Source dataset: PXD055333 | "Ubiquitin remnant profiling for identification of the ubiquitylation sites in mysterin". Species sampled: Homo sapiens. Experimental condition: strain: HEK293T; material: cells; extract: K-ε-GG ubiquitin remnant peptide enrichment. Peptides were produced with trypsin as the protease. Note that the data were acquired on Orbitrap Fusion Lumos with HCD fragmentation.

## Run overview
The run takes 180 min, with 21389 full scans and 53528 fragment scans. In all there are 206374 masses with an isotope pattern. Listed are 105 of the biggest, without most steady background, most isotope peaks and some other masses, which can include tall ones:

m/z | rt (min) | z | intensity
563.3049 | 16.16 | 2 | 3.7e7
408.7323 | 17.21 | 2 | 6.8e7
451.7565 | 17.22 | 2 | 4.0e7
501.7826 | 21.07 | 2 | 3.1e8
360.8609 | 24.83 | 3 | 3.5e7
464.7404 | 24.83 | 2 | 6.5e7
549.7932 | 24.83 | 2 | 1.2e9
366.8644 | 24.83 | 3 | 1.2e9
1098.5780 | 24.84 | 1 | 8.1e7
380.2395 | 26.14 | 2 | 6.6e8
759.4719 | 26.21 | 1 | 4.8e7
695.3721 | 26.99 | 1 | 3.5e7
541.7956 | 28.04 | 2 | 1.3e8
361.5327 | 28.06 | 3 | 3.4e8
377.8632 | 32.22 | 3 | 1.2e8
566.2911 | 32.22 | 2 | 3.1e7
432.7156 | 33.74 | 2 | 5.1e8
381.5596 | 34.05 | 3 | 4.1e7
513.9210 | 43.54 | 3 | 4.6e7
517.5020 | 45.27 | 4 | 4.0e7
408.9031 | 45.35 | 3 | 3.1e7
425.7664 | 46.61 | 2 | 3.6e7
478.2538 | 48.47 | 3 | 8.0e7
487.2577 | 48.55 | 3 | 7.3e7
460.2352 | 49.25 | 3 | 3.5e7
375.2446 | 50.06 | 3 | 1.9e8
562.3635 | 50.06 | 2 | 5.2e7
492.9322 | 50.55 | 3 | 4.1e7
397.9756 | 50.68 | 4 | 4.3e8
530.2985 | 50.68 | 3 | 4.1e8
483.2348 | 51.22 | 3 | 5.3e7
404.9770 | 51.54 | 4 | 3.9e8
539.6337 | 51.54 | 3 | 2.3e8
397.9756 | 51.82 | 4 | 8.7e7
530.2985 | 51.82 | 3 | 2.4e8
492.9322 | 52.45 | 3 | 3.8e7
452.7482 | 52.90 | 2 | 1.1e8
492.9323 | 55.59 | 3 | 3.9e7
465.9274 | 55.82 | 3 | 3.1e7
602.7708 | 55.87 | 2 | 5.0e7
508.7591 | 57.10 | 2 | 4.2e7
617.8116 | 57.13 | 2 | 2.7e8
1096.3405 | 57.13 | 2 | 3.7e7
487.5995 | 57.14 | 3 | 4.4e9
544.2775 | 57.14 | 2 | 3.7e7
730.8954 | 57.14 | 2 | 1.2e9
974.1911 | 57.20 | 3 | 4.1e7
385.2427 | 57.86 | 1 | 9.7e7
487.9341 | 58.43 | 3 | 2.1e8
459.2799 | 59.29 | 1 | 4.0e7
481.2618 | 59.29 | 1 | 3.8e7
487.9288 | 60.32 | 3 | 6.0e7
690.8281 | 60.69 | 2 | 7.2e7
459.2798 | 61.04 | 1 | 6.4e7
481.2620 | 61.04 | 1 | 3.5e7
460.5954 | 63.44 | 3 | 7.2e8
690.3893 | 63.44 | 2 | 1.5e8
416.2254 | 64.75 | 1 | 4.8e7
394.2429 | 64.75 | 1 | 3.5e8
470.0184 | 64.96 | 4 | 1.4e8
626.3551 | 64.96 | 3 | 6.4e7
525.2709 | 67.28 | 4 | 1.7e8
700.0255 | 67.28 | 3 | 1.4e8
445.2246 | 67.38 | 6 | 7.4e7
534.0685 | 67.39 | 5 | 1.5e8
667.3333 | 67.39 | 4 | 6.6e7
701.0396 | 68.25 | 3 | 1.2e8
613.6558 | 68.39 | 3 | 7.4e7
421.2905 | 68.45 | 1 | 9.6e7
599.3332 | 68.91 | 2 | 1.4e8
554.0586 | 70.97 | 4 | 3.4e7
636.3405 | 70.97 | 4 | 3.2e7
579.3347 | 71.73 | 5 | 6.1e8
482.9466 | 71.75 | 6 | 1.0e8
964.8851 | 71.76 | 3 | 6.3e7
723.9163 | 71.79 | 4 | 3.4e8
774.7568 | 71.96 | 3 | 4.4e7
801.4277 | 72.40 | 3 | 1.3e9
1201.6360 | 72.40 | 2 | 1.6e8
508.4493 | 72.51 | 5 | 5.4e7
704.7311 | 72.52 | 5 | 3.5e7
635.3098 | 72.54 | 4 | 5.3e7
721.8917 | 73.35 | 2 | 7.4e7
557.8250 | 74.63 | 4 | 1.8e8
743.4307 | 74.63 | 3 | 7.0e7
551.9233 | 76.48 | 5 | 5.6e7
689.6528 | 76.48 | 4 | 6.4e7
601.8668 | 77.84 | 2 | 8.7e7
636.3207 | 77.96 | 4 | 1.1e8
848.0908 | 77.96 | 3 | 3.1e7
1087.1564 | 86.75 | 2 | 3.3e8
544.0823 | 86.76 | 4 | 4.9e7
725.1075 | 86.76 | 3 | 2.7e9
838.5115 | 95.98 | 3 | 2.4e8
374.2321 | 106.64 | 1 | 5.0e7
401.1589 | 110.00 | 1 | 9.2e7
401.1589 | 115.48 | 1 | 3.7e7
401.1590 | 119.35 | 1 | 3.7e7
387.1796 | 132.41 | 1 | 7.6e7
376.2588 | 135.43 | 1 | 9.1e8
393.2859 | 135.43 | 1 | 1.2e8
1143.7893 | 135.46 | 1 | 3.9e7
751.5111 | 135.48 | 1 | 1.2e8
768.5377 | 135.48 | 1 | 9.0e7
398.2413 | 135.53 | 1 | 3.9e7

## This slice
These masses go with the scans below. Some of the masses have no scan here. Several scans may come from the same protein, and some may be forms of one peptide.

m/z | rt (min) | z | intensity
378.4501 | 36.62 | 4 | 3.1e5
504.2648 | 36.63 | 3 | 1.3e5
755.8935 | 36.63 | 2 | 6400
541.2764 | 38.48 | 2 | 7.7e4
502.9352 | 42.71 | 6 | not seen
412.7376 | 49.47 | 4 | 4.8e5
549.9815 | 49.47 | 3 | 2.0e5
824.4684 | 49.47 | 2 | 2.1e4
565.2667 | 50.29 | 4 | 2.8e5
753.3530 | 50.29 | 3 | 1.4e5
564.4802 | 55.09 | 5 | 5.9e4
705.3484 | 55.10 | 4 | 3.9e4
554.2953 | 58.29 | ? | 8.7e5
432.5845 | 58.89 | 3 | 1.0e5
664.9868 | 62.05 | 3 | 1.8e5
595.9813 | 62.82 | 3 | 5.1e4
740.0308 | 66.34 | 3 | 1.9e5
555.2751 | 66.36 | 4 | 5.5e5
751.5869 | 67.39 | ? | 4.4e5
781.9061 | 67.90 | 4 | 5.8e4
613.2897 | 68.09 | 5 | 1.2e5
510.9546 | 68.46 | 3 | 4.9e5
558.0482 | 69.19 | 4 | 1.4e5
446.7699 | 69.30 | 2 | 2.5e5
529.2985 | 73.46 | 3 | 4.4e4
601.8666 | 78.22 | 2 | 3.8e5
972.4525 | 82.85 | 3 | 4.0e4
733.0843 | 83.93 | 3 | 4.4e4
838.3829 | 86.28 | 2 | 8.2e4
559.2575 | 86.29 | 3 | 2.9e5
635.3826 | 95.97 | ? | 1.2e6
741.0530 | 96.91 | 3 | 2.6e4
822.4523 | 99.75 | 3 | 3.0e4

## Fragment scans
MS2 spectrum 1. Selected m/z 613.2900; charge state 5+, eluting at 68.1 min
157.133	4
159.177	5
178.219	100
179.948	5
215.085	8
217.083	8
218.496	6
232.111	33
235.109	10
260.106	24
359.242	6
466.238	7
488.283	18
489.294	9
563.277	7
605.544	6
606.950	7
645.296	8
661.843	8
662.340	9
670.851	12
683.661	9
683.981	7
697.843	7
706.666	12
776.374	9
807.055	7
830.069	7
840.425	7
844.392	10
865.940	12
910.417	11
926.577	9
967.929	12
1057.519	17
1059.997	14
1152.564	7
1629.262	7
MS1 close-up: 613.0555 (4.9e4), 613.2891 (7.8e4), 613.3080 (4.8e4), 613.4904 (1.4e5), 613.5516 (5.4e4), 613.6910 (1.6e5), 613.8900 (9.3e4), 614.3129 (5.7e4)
Matches:
1. C[+57.0215]VVSEAGK[+114.0429]ALDMSYDHKPEDEVELAR (70%)
2. C[+57.0215]VVSEAGKALDMSYDHK[+114.0429]PEDEVELAR (20%)
The fragments leave the site open.
Annotated peaks under the best match:
m/z 232.111: a2
m/z 260.106: b2
m/z 359.242: y3
m/z 488.283: y4
m/z 563.277: y14^3+
m/z 606.950: y15^3+
m/z 645.296: y16^3+
m/z 661.843: y11^2+
m/z 662.340: y11^2+ isotope
m/z 706.666: y18^3+
m/z 830.069: y21^3+
m/z 844.392: y14^2+
m/z 1057.519: y9

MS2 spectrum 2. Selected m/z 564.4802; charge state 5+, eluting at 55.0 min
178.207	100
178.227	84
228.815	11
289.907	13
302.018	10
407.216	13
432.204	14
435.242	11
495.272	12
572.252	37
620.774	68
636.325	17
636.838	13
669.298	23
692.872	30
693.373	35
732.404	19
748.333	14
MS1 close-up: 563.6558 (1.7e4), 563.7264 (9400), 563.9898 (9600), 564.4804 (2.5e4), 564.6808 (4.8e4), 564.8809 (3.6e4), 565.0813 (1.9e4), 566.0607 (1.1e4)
Matches:
1. K[+114.0429]TVTIENHPHLPPPPMC[+57.0215]SVHPC[+57.0215]R (90%)
Annotated peaks:
m/z 432.204: y3
m/z 572.252: y9^2+
m/z 620.774: y10^2+
m/z 636.325: b10^2+
m/z 669.298: y11^2+
m/z 692.872: b11^2+
m/z 693.373: b11^2+ isotope
m/z 732.404: b12-18^2+

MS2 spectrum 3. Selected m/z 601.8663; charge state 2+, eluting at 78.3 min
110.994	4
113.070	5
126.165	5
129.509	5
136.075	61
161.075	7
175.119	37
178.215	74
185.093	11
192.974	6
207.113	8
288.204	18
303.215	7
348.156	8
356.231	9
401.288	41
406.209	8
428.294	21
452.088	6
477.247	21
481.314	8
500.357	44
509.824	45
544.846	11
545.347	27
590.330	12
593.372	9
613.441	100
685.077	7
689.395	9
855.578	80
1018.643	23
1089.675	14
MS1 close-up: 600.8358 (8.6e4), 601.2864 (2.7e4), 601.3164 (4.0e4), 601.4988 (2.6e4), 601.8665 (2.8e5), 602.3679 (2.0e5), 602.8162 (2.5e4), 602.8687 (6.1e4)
Matches:
1. [+42.0106]-AAYK[+114.0429]LVLIR (99%)
Annotated peaks:
m/z 136.075: immonium Y
m/z 175.119: y1
m/z 185.093: b2
m/z 288.204: y2
m/z 348.156: b3
m/z 356.231: int. K[+114.0429]L
m/z 401.288: y3
m/z 406.209: int. YK[+114.0429]
m/z 428.294: y6^2+
m/z 477.247: int. AYK[+114.0429]
m/z 500.357: y4
m/z 509.824: y7^2+
m/z 545.347: y8^2+
m/z 590.330: int. AYK[+114.0429]L
m/z 613.441: y5
m/z 855.578: y6
m/z 1018.643: y7
m/z 1089.675: y8

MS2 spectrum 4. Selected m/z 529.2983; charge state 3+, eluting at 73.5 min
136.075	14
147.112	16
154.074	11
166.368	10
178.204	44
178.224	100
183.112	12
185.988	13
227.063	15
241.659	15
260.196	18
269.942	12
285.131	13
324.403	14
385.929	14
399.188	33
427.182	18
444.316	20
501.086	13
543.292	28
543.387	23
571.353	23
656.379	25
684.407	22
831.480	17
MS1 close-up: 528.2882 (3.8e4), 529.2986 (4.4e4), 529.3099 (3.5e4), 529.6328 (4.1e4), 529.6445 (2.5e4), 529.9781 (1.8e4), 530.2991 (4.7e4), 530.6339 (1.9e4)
Matches:
1. EDSILDQK[+114.0429]VALLK (90%)
Annotated peaks:
m/z 147.112: y1
m/z 227.063: b2-18
m/z 260.196: y2
m/z 427.182: b4-18
m/z 444.316: y4
m/z 543.387: y5
m/z 571.353: y9^2+

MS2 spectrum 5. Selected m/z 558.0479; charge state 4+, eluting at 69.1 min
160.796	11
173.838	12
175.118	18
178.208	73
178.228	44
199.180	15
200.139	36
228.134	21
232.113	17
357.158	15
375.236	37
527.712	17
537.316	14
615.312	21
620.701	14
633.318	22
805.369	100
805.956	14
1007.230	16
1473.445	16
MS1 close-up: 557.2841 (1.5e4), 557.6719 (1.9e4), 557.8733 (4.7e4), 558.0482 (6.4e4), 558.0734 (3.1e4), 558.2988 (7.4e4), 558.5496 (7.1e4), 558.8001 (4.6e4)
Matches:
1. NLK[+114.0429]PIKPMQFLGDEETVR (50%)
2. NLKPIK[+114.0429]PMQFLGDEETVR (40%)
The fragments leave the site open.
Annotated peaks under the best match:
m/z 175.118: y1
m/z 200.139: a2
m/z 228.134: b2
m/z 357.158: int. PMQ
m/z 375.236: y3
m/z 615.312: y5-18
m/z 633.318: y5
m/z 805.369: y7

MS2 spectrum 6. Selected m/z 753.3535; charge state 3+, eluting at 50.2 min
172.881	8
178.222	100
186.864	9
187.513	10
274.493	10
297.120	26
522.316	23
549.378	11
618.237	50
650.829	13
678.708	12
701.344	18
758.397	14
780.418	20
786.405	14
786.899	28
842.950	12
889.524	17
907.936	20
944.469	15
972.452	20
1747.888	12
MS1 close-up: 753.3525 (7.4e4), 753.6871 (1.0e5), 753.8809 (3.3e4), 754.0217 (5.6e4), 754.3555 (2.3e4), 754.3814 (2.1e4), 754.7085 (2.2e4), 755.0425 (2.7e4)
Matches:
1. EGQEDQGLTK[+114.0429]DYGNSPLHR (90%)
Annotated peaks:
m/z 297.120: b3-18
m/z 522.316: y4
m/z 650.829: y10^2+
m/z 701.344: y11^2+
m/z 780.418: y7
m/z 786.405: y13^2+
m/z 907.936: y15^2+
m/z 972.452: y16^2+

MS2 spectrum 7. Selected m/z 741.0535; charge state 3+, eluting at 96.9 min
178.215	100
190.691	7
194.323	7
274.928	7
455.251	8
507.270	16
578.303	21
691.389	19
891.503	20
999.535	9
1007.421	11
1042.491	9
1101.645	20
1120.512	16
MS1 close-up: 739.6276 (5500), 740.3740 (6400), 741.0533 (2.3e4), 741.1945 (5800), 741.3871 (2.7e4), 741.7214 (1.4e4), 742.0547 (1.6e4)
Matches:
1. GK[+114.0429]MDEQGFLPISLIAGFQR (90%)
Annotated peaks:
m/z 507.270: y4
m/z 578.303: y5
m/z 691.389: y6
m/z 891.503: y8
m/z 1007.421: b8
m/z 1101.645: y10
m/z 1120.512: b9

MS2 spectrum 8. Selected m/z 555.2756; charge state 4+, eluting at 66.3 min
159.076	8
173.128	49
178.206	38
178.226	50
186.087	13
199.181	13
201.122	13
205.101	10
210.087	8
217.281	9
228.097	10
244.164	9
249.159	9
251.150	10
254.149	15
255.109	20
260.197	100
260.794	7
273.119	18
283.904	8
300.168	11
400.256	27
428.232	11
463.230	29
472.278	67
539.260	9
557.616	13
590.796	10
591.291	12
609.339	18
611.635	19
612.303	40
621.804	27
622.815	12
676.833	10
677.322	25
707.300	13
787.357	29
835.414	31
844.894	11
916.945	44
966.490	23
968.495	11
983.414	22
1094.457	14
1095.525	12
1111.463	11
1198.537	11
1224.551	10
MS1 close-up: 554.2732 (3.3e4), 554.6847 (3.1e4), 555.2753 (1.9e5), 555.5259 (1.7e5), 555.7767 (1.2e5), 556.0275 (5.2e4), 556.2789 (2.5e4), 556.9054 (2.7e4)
Matches:
1. GGASIYGK[+114.0429]QFEDELHPDLK (99%)
Annotated peaks:
m/z 159.076: int. AS
m/z 173.128: int. SI-28
m/z 186.087: b3
m/z 201.122: int. SI
m/z 251.150: int. LH
m/z 255.109: b4-18
m/z 260.197: y2
m/z 273.119: b4
m/z 300.168: int. GK[+114.0429]
m/z 463.230: int. YGK[+114.0429]
m/z 472.278: y4
m/z 539.260: y9-18^2+
m/z 591.291: int. YGK[+114.0429]Q
m/z 609.339: y5
m/z 611.635: y14^3+
m/z 621.804: y10^2+
m/z 676.833: y11-18^2+
m/z 677.322: y11-17^2+
m/z 835.414: y13^2+
m/z 916.945: y14^2+
m/z 966.490: y8
m/z 1095.525: y9

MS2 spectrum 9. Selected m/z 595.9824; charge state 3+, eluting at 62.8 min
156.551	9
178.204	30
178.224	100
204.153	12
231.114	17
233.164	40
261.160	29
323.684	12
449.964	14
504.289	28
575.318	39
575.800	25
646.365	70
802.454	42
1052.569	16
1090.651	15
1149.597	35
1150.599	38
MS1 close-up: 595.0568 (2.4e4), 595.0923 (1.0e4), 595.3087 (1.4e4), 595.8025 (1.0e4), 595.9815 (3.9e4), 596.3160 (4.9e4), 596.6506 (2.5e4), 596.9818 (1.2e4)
Matches:
1. IFFTQPSYGVAASK[+114.0429]R (99%)
Annotated peaks:
m/z 233.164: a2
m/z 261.160: b2
m/z 323.684: y5^2+
m/z 504.289: y3
m/z 575.318: y4
m/z 646.365: y5
m/z 802.454: y7
m/z 1149.597: y10
m/z 1150.599: y10 isotope

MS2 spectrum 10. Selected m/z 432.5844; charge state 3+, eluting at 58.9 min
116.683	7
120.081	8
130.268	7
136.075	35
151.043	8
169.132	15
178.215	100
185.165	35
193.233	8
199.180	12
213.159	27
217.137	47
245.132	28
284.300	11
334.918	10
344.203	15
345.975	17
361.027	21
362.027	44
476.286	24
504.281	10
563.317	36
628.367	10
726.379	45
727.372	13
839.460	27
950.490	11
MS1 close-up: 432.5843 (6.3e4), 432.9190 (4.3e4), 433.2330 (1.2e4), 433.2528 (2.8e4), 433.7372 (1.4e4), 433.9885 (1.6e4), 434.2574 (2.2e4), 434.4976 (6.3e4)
Matches:
1. VLMLLYSSK[+114.0429]K (65%)
2. VLMLLYSSKK[+114.0429] (30%)
The fragments leave the site open.
Annotated peaks under the best match:
m/z 136.075: immonium Y
m/z 185.165: a2
m/z 213.159: b2
m/z 344.203: b3
m/z 476.286: y3
m/z 563.317: y4
m/z 726.379: y5
m/z 839.460: y6

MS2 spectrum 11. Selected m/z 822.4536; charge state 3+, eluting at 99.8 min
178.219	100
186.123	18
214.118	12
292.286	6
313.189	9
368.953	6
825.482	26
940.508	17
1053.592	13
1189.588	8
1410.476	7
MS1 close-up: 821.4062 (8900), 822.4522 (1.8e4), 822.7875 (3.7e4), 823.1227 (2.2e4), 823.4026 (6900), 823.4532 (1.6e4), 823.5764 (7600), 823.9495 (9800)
Matches:
1. NVVAEC[+57.0215]LGK[+114.0429]LTLIDPETLLPR (90%)
Annotated peaks:
m/z 186.123: a2
m/z 214.118: b2
m/z 313.189: b3
m/z 825.482: y7
m/z 940.508: y8
m/z 1053.592: y9

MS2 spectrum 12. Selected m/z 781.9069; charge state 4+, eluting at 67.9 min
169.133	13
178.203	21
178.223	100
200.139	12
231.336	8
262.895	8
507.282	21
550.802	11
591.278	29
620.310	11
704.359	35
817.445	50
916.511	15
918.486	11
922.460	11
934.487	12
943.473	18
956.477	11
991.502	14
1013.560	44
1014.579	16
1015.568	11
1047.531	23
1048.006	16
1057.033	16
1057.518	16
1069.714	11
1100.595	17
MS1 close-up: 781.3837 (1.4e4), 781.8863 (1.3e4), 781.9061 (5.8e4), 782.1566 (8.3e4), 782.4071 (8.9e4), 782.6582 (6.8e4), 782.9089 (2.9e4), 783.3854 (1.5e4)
Matches:
1. NLTQYEQLK[+114.0429]AHQGTGAGISPVILNSGEGK (90%)
Annotated peaks:
m/z 200.139: a2
m/z 507.282: y10^2+
m/z 550.802: y11^2+
m/z 591.278: y6
m/z 620.310: b5
m/z 704.359: y7
m/z 817.445: y8
m/z 916.511: y9
m/z 956.477: b17^2+
m/z 1013.560: y10
m/z 1047.531: b19-18^2+
m/z 1048.006: b19-17^2+
m/z 1100.595: y11

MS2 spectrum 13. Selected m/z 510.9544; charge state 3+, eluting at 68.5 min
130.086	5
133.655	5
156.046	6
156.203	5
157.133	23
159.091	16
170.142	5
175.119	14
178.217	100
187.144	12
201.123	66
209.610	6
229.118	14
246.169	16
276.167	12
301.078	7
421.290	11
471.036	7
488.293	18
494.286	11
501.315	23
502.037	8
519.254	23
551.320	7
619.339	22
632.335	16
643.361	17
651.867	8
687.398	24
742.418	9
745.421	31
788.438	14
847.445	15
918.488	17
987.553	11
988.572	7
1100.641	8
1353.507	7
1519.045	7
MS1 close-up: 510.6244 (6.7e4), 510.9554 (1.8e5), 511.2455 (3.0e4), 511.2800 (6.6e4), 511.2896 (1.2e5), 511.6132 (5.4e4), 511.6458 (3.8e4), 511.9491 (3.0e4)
Matches:
1. DITTIK[+114.0429]LLNETR (99%)
Annotated peaks:
m/z 175.119: y1
m/z 201.123: a2
m/z 229.118: b2
m/z 276.167: y2
m/z 494.286: y7^2+
m/z 519.254: y4
m/z 619.339: b10-18^2+
m/z 632.335: y5
m/z 643.361: y10-17^2+
m/z 651.867: y10^2+
m/z 745.421: y6
m/z 987.553: y7
m/z 1100.641: y8

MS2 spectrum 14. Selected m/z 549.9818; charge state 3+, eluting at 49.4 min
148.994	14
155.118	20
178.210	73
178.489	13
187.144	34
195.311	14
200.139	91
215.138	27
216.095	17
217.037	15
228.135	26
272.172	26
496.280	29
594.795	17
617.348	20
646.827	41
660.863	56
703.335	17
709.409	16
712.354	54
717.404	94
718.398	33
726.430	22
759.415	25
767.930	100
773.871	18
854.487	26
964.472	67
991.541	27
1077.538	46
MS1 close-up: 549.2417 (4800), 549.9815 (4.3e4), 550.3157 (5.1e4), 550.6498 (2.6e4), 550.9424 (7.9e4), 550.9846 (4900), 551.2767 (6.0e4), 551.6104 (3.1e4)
Matches:
1. ITLSK[+114.0429]HQNVQLPR (99%)
Annotated peaks:
m/z 187.144: a2
m/z 200.139: int. VQ-28
m/z 215.138: b2
m/z 228.135: int. VQ
m/z 272.172: y2
m/z 496.280: y8^2+
m/z 617.348: y9^2+
m/z 660.863: y10^2+
m/z 709.409: y6-17
m/z 717.404: y11^2+
m/z 726.430: y6
m/z 759.415: y12-17^2+
m/z 767.930: y12^2+
m/z 854.487: y7
m/z 991.541: y8

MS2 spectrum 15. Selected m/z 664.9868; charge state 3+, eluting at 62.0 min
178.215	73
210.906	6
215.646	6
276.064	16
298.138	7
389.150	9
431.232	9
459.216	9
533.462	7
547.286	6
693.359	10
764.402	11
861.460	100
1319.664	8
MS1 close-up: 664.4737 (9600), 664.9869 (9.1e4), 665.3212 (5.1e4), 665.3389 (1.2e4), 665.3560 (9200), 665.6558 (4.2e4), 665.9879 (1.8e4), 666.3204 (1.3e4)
Matches:
1. DC[+57.0215]LADVDTK[+114.0429]PAYQNLR (90%)
Annotated peaks:
m/z 276.064: b2
m/z 389.150: b3
m/z 431.232: y7^2+
m/z 459.216: int. DTK[+114.0429]
m/z 693.359: y5
m/z 764.402: y6
m/z 861.460: y7
m/z 1319.664: y10

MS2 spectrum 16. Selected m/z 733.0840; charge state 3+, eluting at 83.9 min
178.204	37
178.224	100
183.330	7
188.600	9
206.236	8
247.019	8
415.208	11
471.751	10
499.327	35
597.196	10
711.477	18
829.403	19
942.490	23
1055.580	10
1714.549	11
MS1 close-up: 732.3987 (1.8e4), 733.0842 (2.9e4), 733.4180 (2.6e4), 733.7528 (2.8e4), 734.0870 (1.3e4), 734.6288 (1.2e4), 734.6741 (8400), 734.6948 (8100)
Matches:
1. K[+114.0429]NC[+57.0215]VNVLITTTQLVPALAK (90%)
Annotated peaks:
m/z 415.208: b6^2+
m/z 471.751: b7^2+
m/z 499.327: y5
m/z 711.477: y7
m/z 829.403: b6
m/z 942.490: b7
m/z 1055.580: b8

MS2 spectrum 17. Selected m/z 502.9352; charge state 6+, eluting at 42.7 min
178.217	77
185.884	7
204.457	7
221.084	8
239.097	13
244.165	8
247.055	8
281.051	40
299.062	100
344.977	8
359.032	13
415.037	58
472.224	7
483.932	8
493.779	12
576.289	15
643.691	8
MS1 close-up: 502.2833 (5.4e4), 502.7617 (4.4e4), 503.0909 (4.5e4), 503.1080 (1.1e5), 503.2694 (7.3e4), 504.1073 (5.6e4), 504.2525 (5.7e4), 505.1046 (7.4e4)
Matches: no peptide assigned

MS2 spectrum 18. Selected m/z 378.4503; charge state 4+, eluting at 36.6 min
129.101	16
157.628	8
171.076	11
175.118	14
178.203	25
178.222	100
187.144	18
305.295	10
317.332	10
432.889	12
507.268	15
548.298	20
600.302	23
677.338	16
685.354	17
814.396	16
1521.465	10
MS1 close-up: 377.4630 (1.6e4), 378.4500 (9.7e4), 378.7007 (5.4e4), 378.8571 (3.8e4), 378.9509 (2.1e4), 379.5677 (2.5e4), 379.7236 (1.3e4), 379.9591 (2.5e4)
Matches:
1. LTPADKAEHMK[+114.0429]R (99%)
Annotated peaks:
m/z 175.118: y1
m/z 187.144: a2
m/z 432.889: y10^3+
m/z 507.268: y7^2+
m/z 548.298: y3
m/z 600.302: y9^2+
m/z 685.354: y4
m/z 814.396: y5

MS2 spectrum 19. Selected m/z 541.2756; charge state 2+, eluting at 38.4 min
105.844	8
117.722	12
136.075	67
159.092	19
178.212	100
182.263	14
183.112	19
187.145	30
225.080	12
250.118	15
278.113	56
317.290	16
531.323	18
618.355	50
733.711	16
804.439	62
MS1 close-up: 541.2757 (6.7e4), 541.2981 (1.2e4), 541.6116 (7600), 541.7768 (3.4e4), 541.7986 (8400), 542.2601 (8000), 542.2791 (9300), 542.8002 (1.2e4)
Matches:
1. YNWSAK[+114.0429]AK (55%)
2. YNWSAKAK[+114.0429] (30%)
The fragments leave the site open.
Annotated peaks under the best match:
m/z 136.075: immonium Y
m/z 159.092: immonium W
m/z 250.118: a2
m/z 278.113: b2
m/z 531.323: y4
m/z 618.355: y5
m/z 804.439: y6

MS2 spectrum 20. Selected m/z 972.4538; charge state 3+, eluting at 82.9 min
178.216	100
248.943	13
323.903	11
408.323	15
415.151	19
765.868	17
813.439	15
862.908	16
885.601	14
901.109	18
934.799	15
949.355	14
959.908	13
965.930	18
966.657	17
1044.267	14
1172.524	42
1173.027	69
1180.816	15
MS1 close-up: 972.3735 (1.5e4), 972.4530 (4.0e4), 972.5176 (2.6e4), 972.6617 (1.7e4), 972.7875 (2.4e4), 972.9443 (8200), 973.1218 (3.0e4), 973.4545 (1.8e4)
Matches: no confident match

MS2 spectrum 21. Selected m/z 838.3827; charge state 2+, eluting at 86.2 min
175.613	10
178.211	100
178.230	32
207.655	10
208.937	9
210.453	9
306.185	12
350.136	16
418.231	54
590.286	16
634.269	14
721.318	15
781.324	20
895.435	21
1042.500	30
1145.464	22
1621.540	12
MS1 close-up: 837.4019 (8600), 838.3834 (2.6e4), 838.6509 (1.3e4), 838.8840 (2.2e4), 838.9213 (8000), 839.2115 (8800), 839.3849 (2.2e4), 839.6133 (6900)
Matches:
1. SFDFHFGFC[+57.0215]IPSSK (99%)
Annotated peaks:
m/z 350.136: b3
m/z 418.231: y4
m/z 590.286: y10^2+
m/z 634.269: b5
m/z 721.318: y12^2+
m/z 781.324: b6
m/z 895.435: y8
m/z 1042.500: y9
m/z 1145.464: b9

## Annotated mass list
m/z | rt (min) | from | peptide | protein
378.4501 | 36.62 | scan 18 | LTPADKAEHMK[+114.0429]R | AUP1
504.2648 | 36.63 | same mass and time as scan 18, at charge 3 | LTPADKAEHMK[+114.0429]R | AUP1
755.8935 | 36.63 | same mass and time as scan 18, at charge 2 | LTPADKAEHMK[+114.0429]R | AUP1
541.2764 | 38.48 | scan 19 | YNWSAK[+114.0429]AK (site uncertain) | RPL37
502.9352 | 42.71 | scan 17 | unknown | -
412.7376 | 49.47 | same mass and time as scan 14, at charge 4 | ITLSK[+114.0429]HQNVQLPR | PTBP1
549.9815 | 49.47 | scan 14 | ITLSK[+114.0429]HQNVQLPR | PTBP1
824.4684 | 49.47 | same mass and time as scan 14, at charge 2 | ITLSK[+114.0429]HQNVQLPR | PTBP1
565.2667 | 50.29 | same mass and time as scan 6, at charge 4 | EGQEDQGLTK[+114.0429]DYGNSPLHR | PTBP1
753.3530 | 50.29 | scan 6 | EGQEDQGLTK[+114.0429]DYGNSPLHR | PTBP1
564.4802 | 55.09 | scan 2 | K[+114.0429]TVTIENHPHLPPPPMC[+57.0215]SVHPC[+57.0215]R | ATG3
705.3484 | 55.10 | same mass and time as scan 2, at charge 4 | K[+114.0429]TVTIENHPHLPPPPMC[+57.0215]SVHPC[+57.0215]R | ATG3
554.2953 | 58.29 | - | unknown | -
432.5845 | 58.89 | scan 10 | VLMLLYSSK[+114.0429]K (site uncertain) | PTOV1 (or a close relative)
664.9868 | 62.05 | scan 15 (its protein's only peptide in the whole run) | DC[+57.0215]LADVDTK[+114.0429]PAYQNLR | BOD1 (or a close relative) (rests on one peptide)
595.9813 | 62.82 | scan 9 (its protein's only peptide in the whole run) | IFFTQPSYGVAASK[+114.0429]R | RNFT1 (rests on one peptide)
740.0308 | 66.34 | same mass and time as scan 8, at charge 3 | GGASIYGK[+114.0429]QFEDELHPDLK | PPIL1
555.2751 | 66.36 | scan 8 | GGASIYGK[+114.0429]QFEDELHPDLK | PPIL1
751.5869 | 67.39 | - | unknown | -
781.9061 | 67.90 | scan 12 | NLTQYEQLK[+114.0429]AHQGTGAGISPVILNSGEGK | DCP1B
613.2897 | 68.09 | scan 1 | C[+57.0215]VVSEAGK[+114.0429]ALDMSYDHKPEDEVELAR (site uncertain) | PPM1G
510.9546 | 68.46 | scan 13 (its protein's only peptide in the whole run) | DITTIK[+114.0429]LLNETR | PEX3 (rests on one peptide)
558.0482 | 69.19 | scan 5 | NLK[+114.0429]PIKPMQFLGDEETVR (site uncertain) | PGAM1
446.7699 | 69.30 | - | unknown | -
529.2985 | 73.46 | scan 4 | EDSILDQK[+114.0429]VALLK | SLC26A11
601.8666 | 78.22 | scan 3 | [+42.0106]-AAYK[+114.0429]LVLIR | PGAM1 (or a close relative)
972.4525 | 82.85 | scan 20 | unknown | -
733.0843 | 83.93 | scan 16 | K[+114.0429]NC[+57.0215]VNVLITTTQLVPALAK | EYA3
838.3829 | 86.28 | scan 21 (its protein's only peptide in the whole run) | SFDFHFGFC[+57.0215]IPSSK | UNC119 (rests on one peptide)
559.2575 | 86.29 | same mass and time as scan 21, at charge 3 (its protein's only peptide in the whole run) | SFDFHFGFC[+57.0215]IPSSK | UNC119 (rests on one peptide)
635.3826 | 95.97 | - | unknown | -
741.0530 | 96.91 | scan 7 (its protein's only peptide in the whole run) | GK[+114.0429]MDEQGFLPISLIAGFQR | LARP1B (rests on one peptide)
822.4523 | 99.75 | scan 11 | NVVAEC[+57.0215]LGK[+114.0429]LTLIDPETLLPR | CAND1

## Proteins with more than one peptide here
- Scans 3 and 5: 2 peptides of Phosphoglycerate mutase 1 (PGAM1, P18669). These scans cover residues 2-10 and 223-240 of its 254 residues. 1 of the peptides could also come from a close relative.
- Scans 6 and 14: 2 peptides of Polypyrimidine tract-binding protein 1 (PTBP1, P26599). These scans cover residues 432-463 of its 557 residues.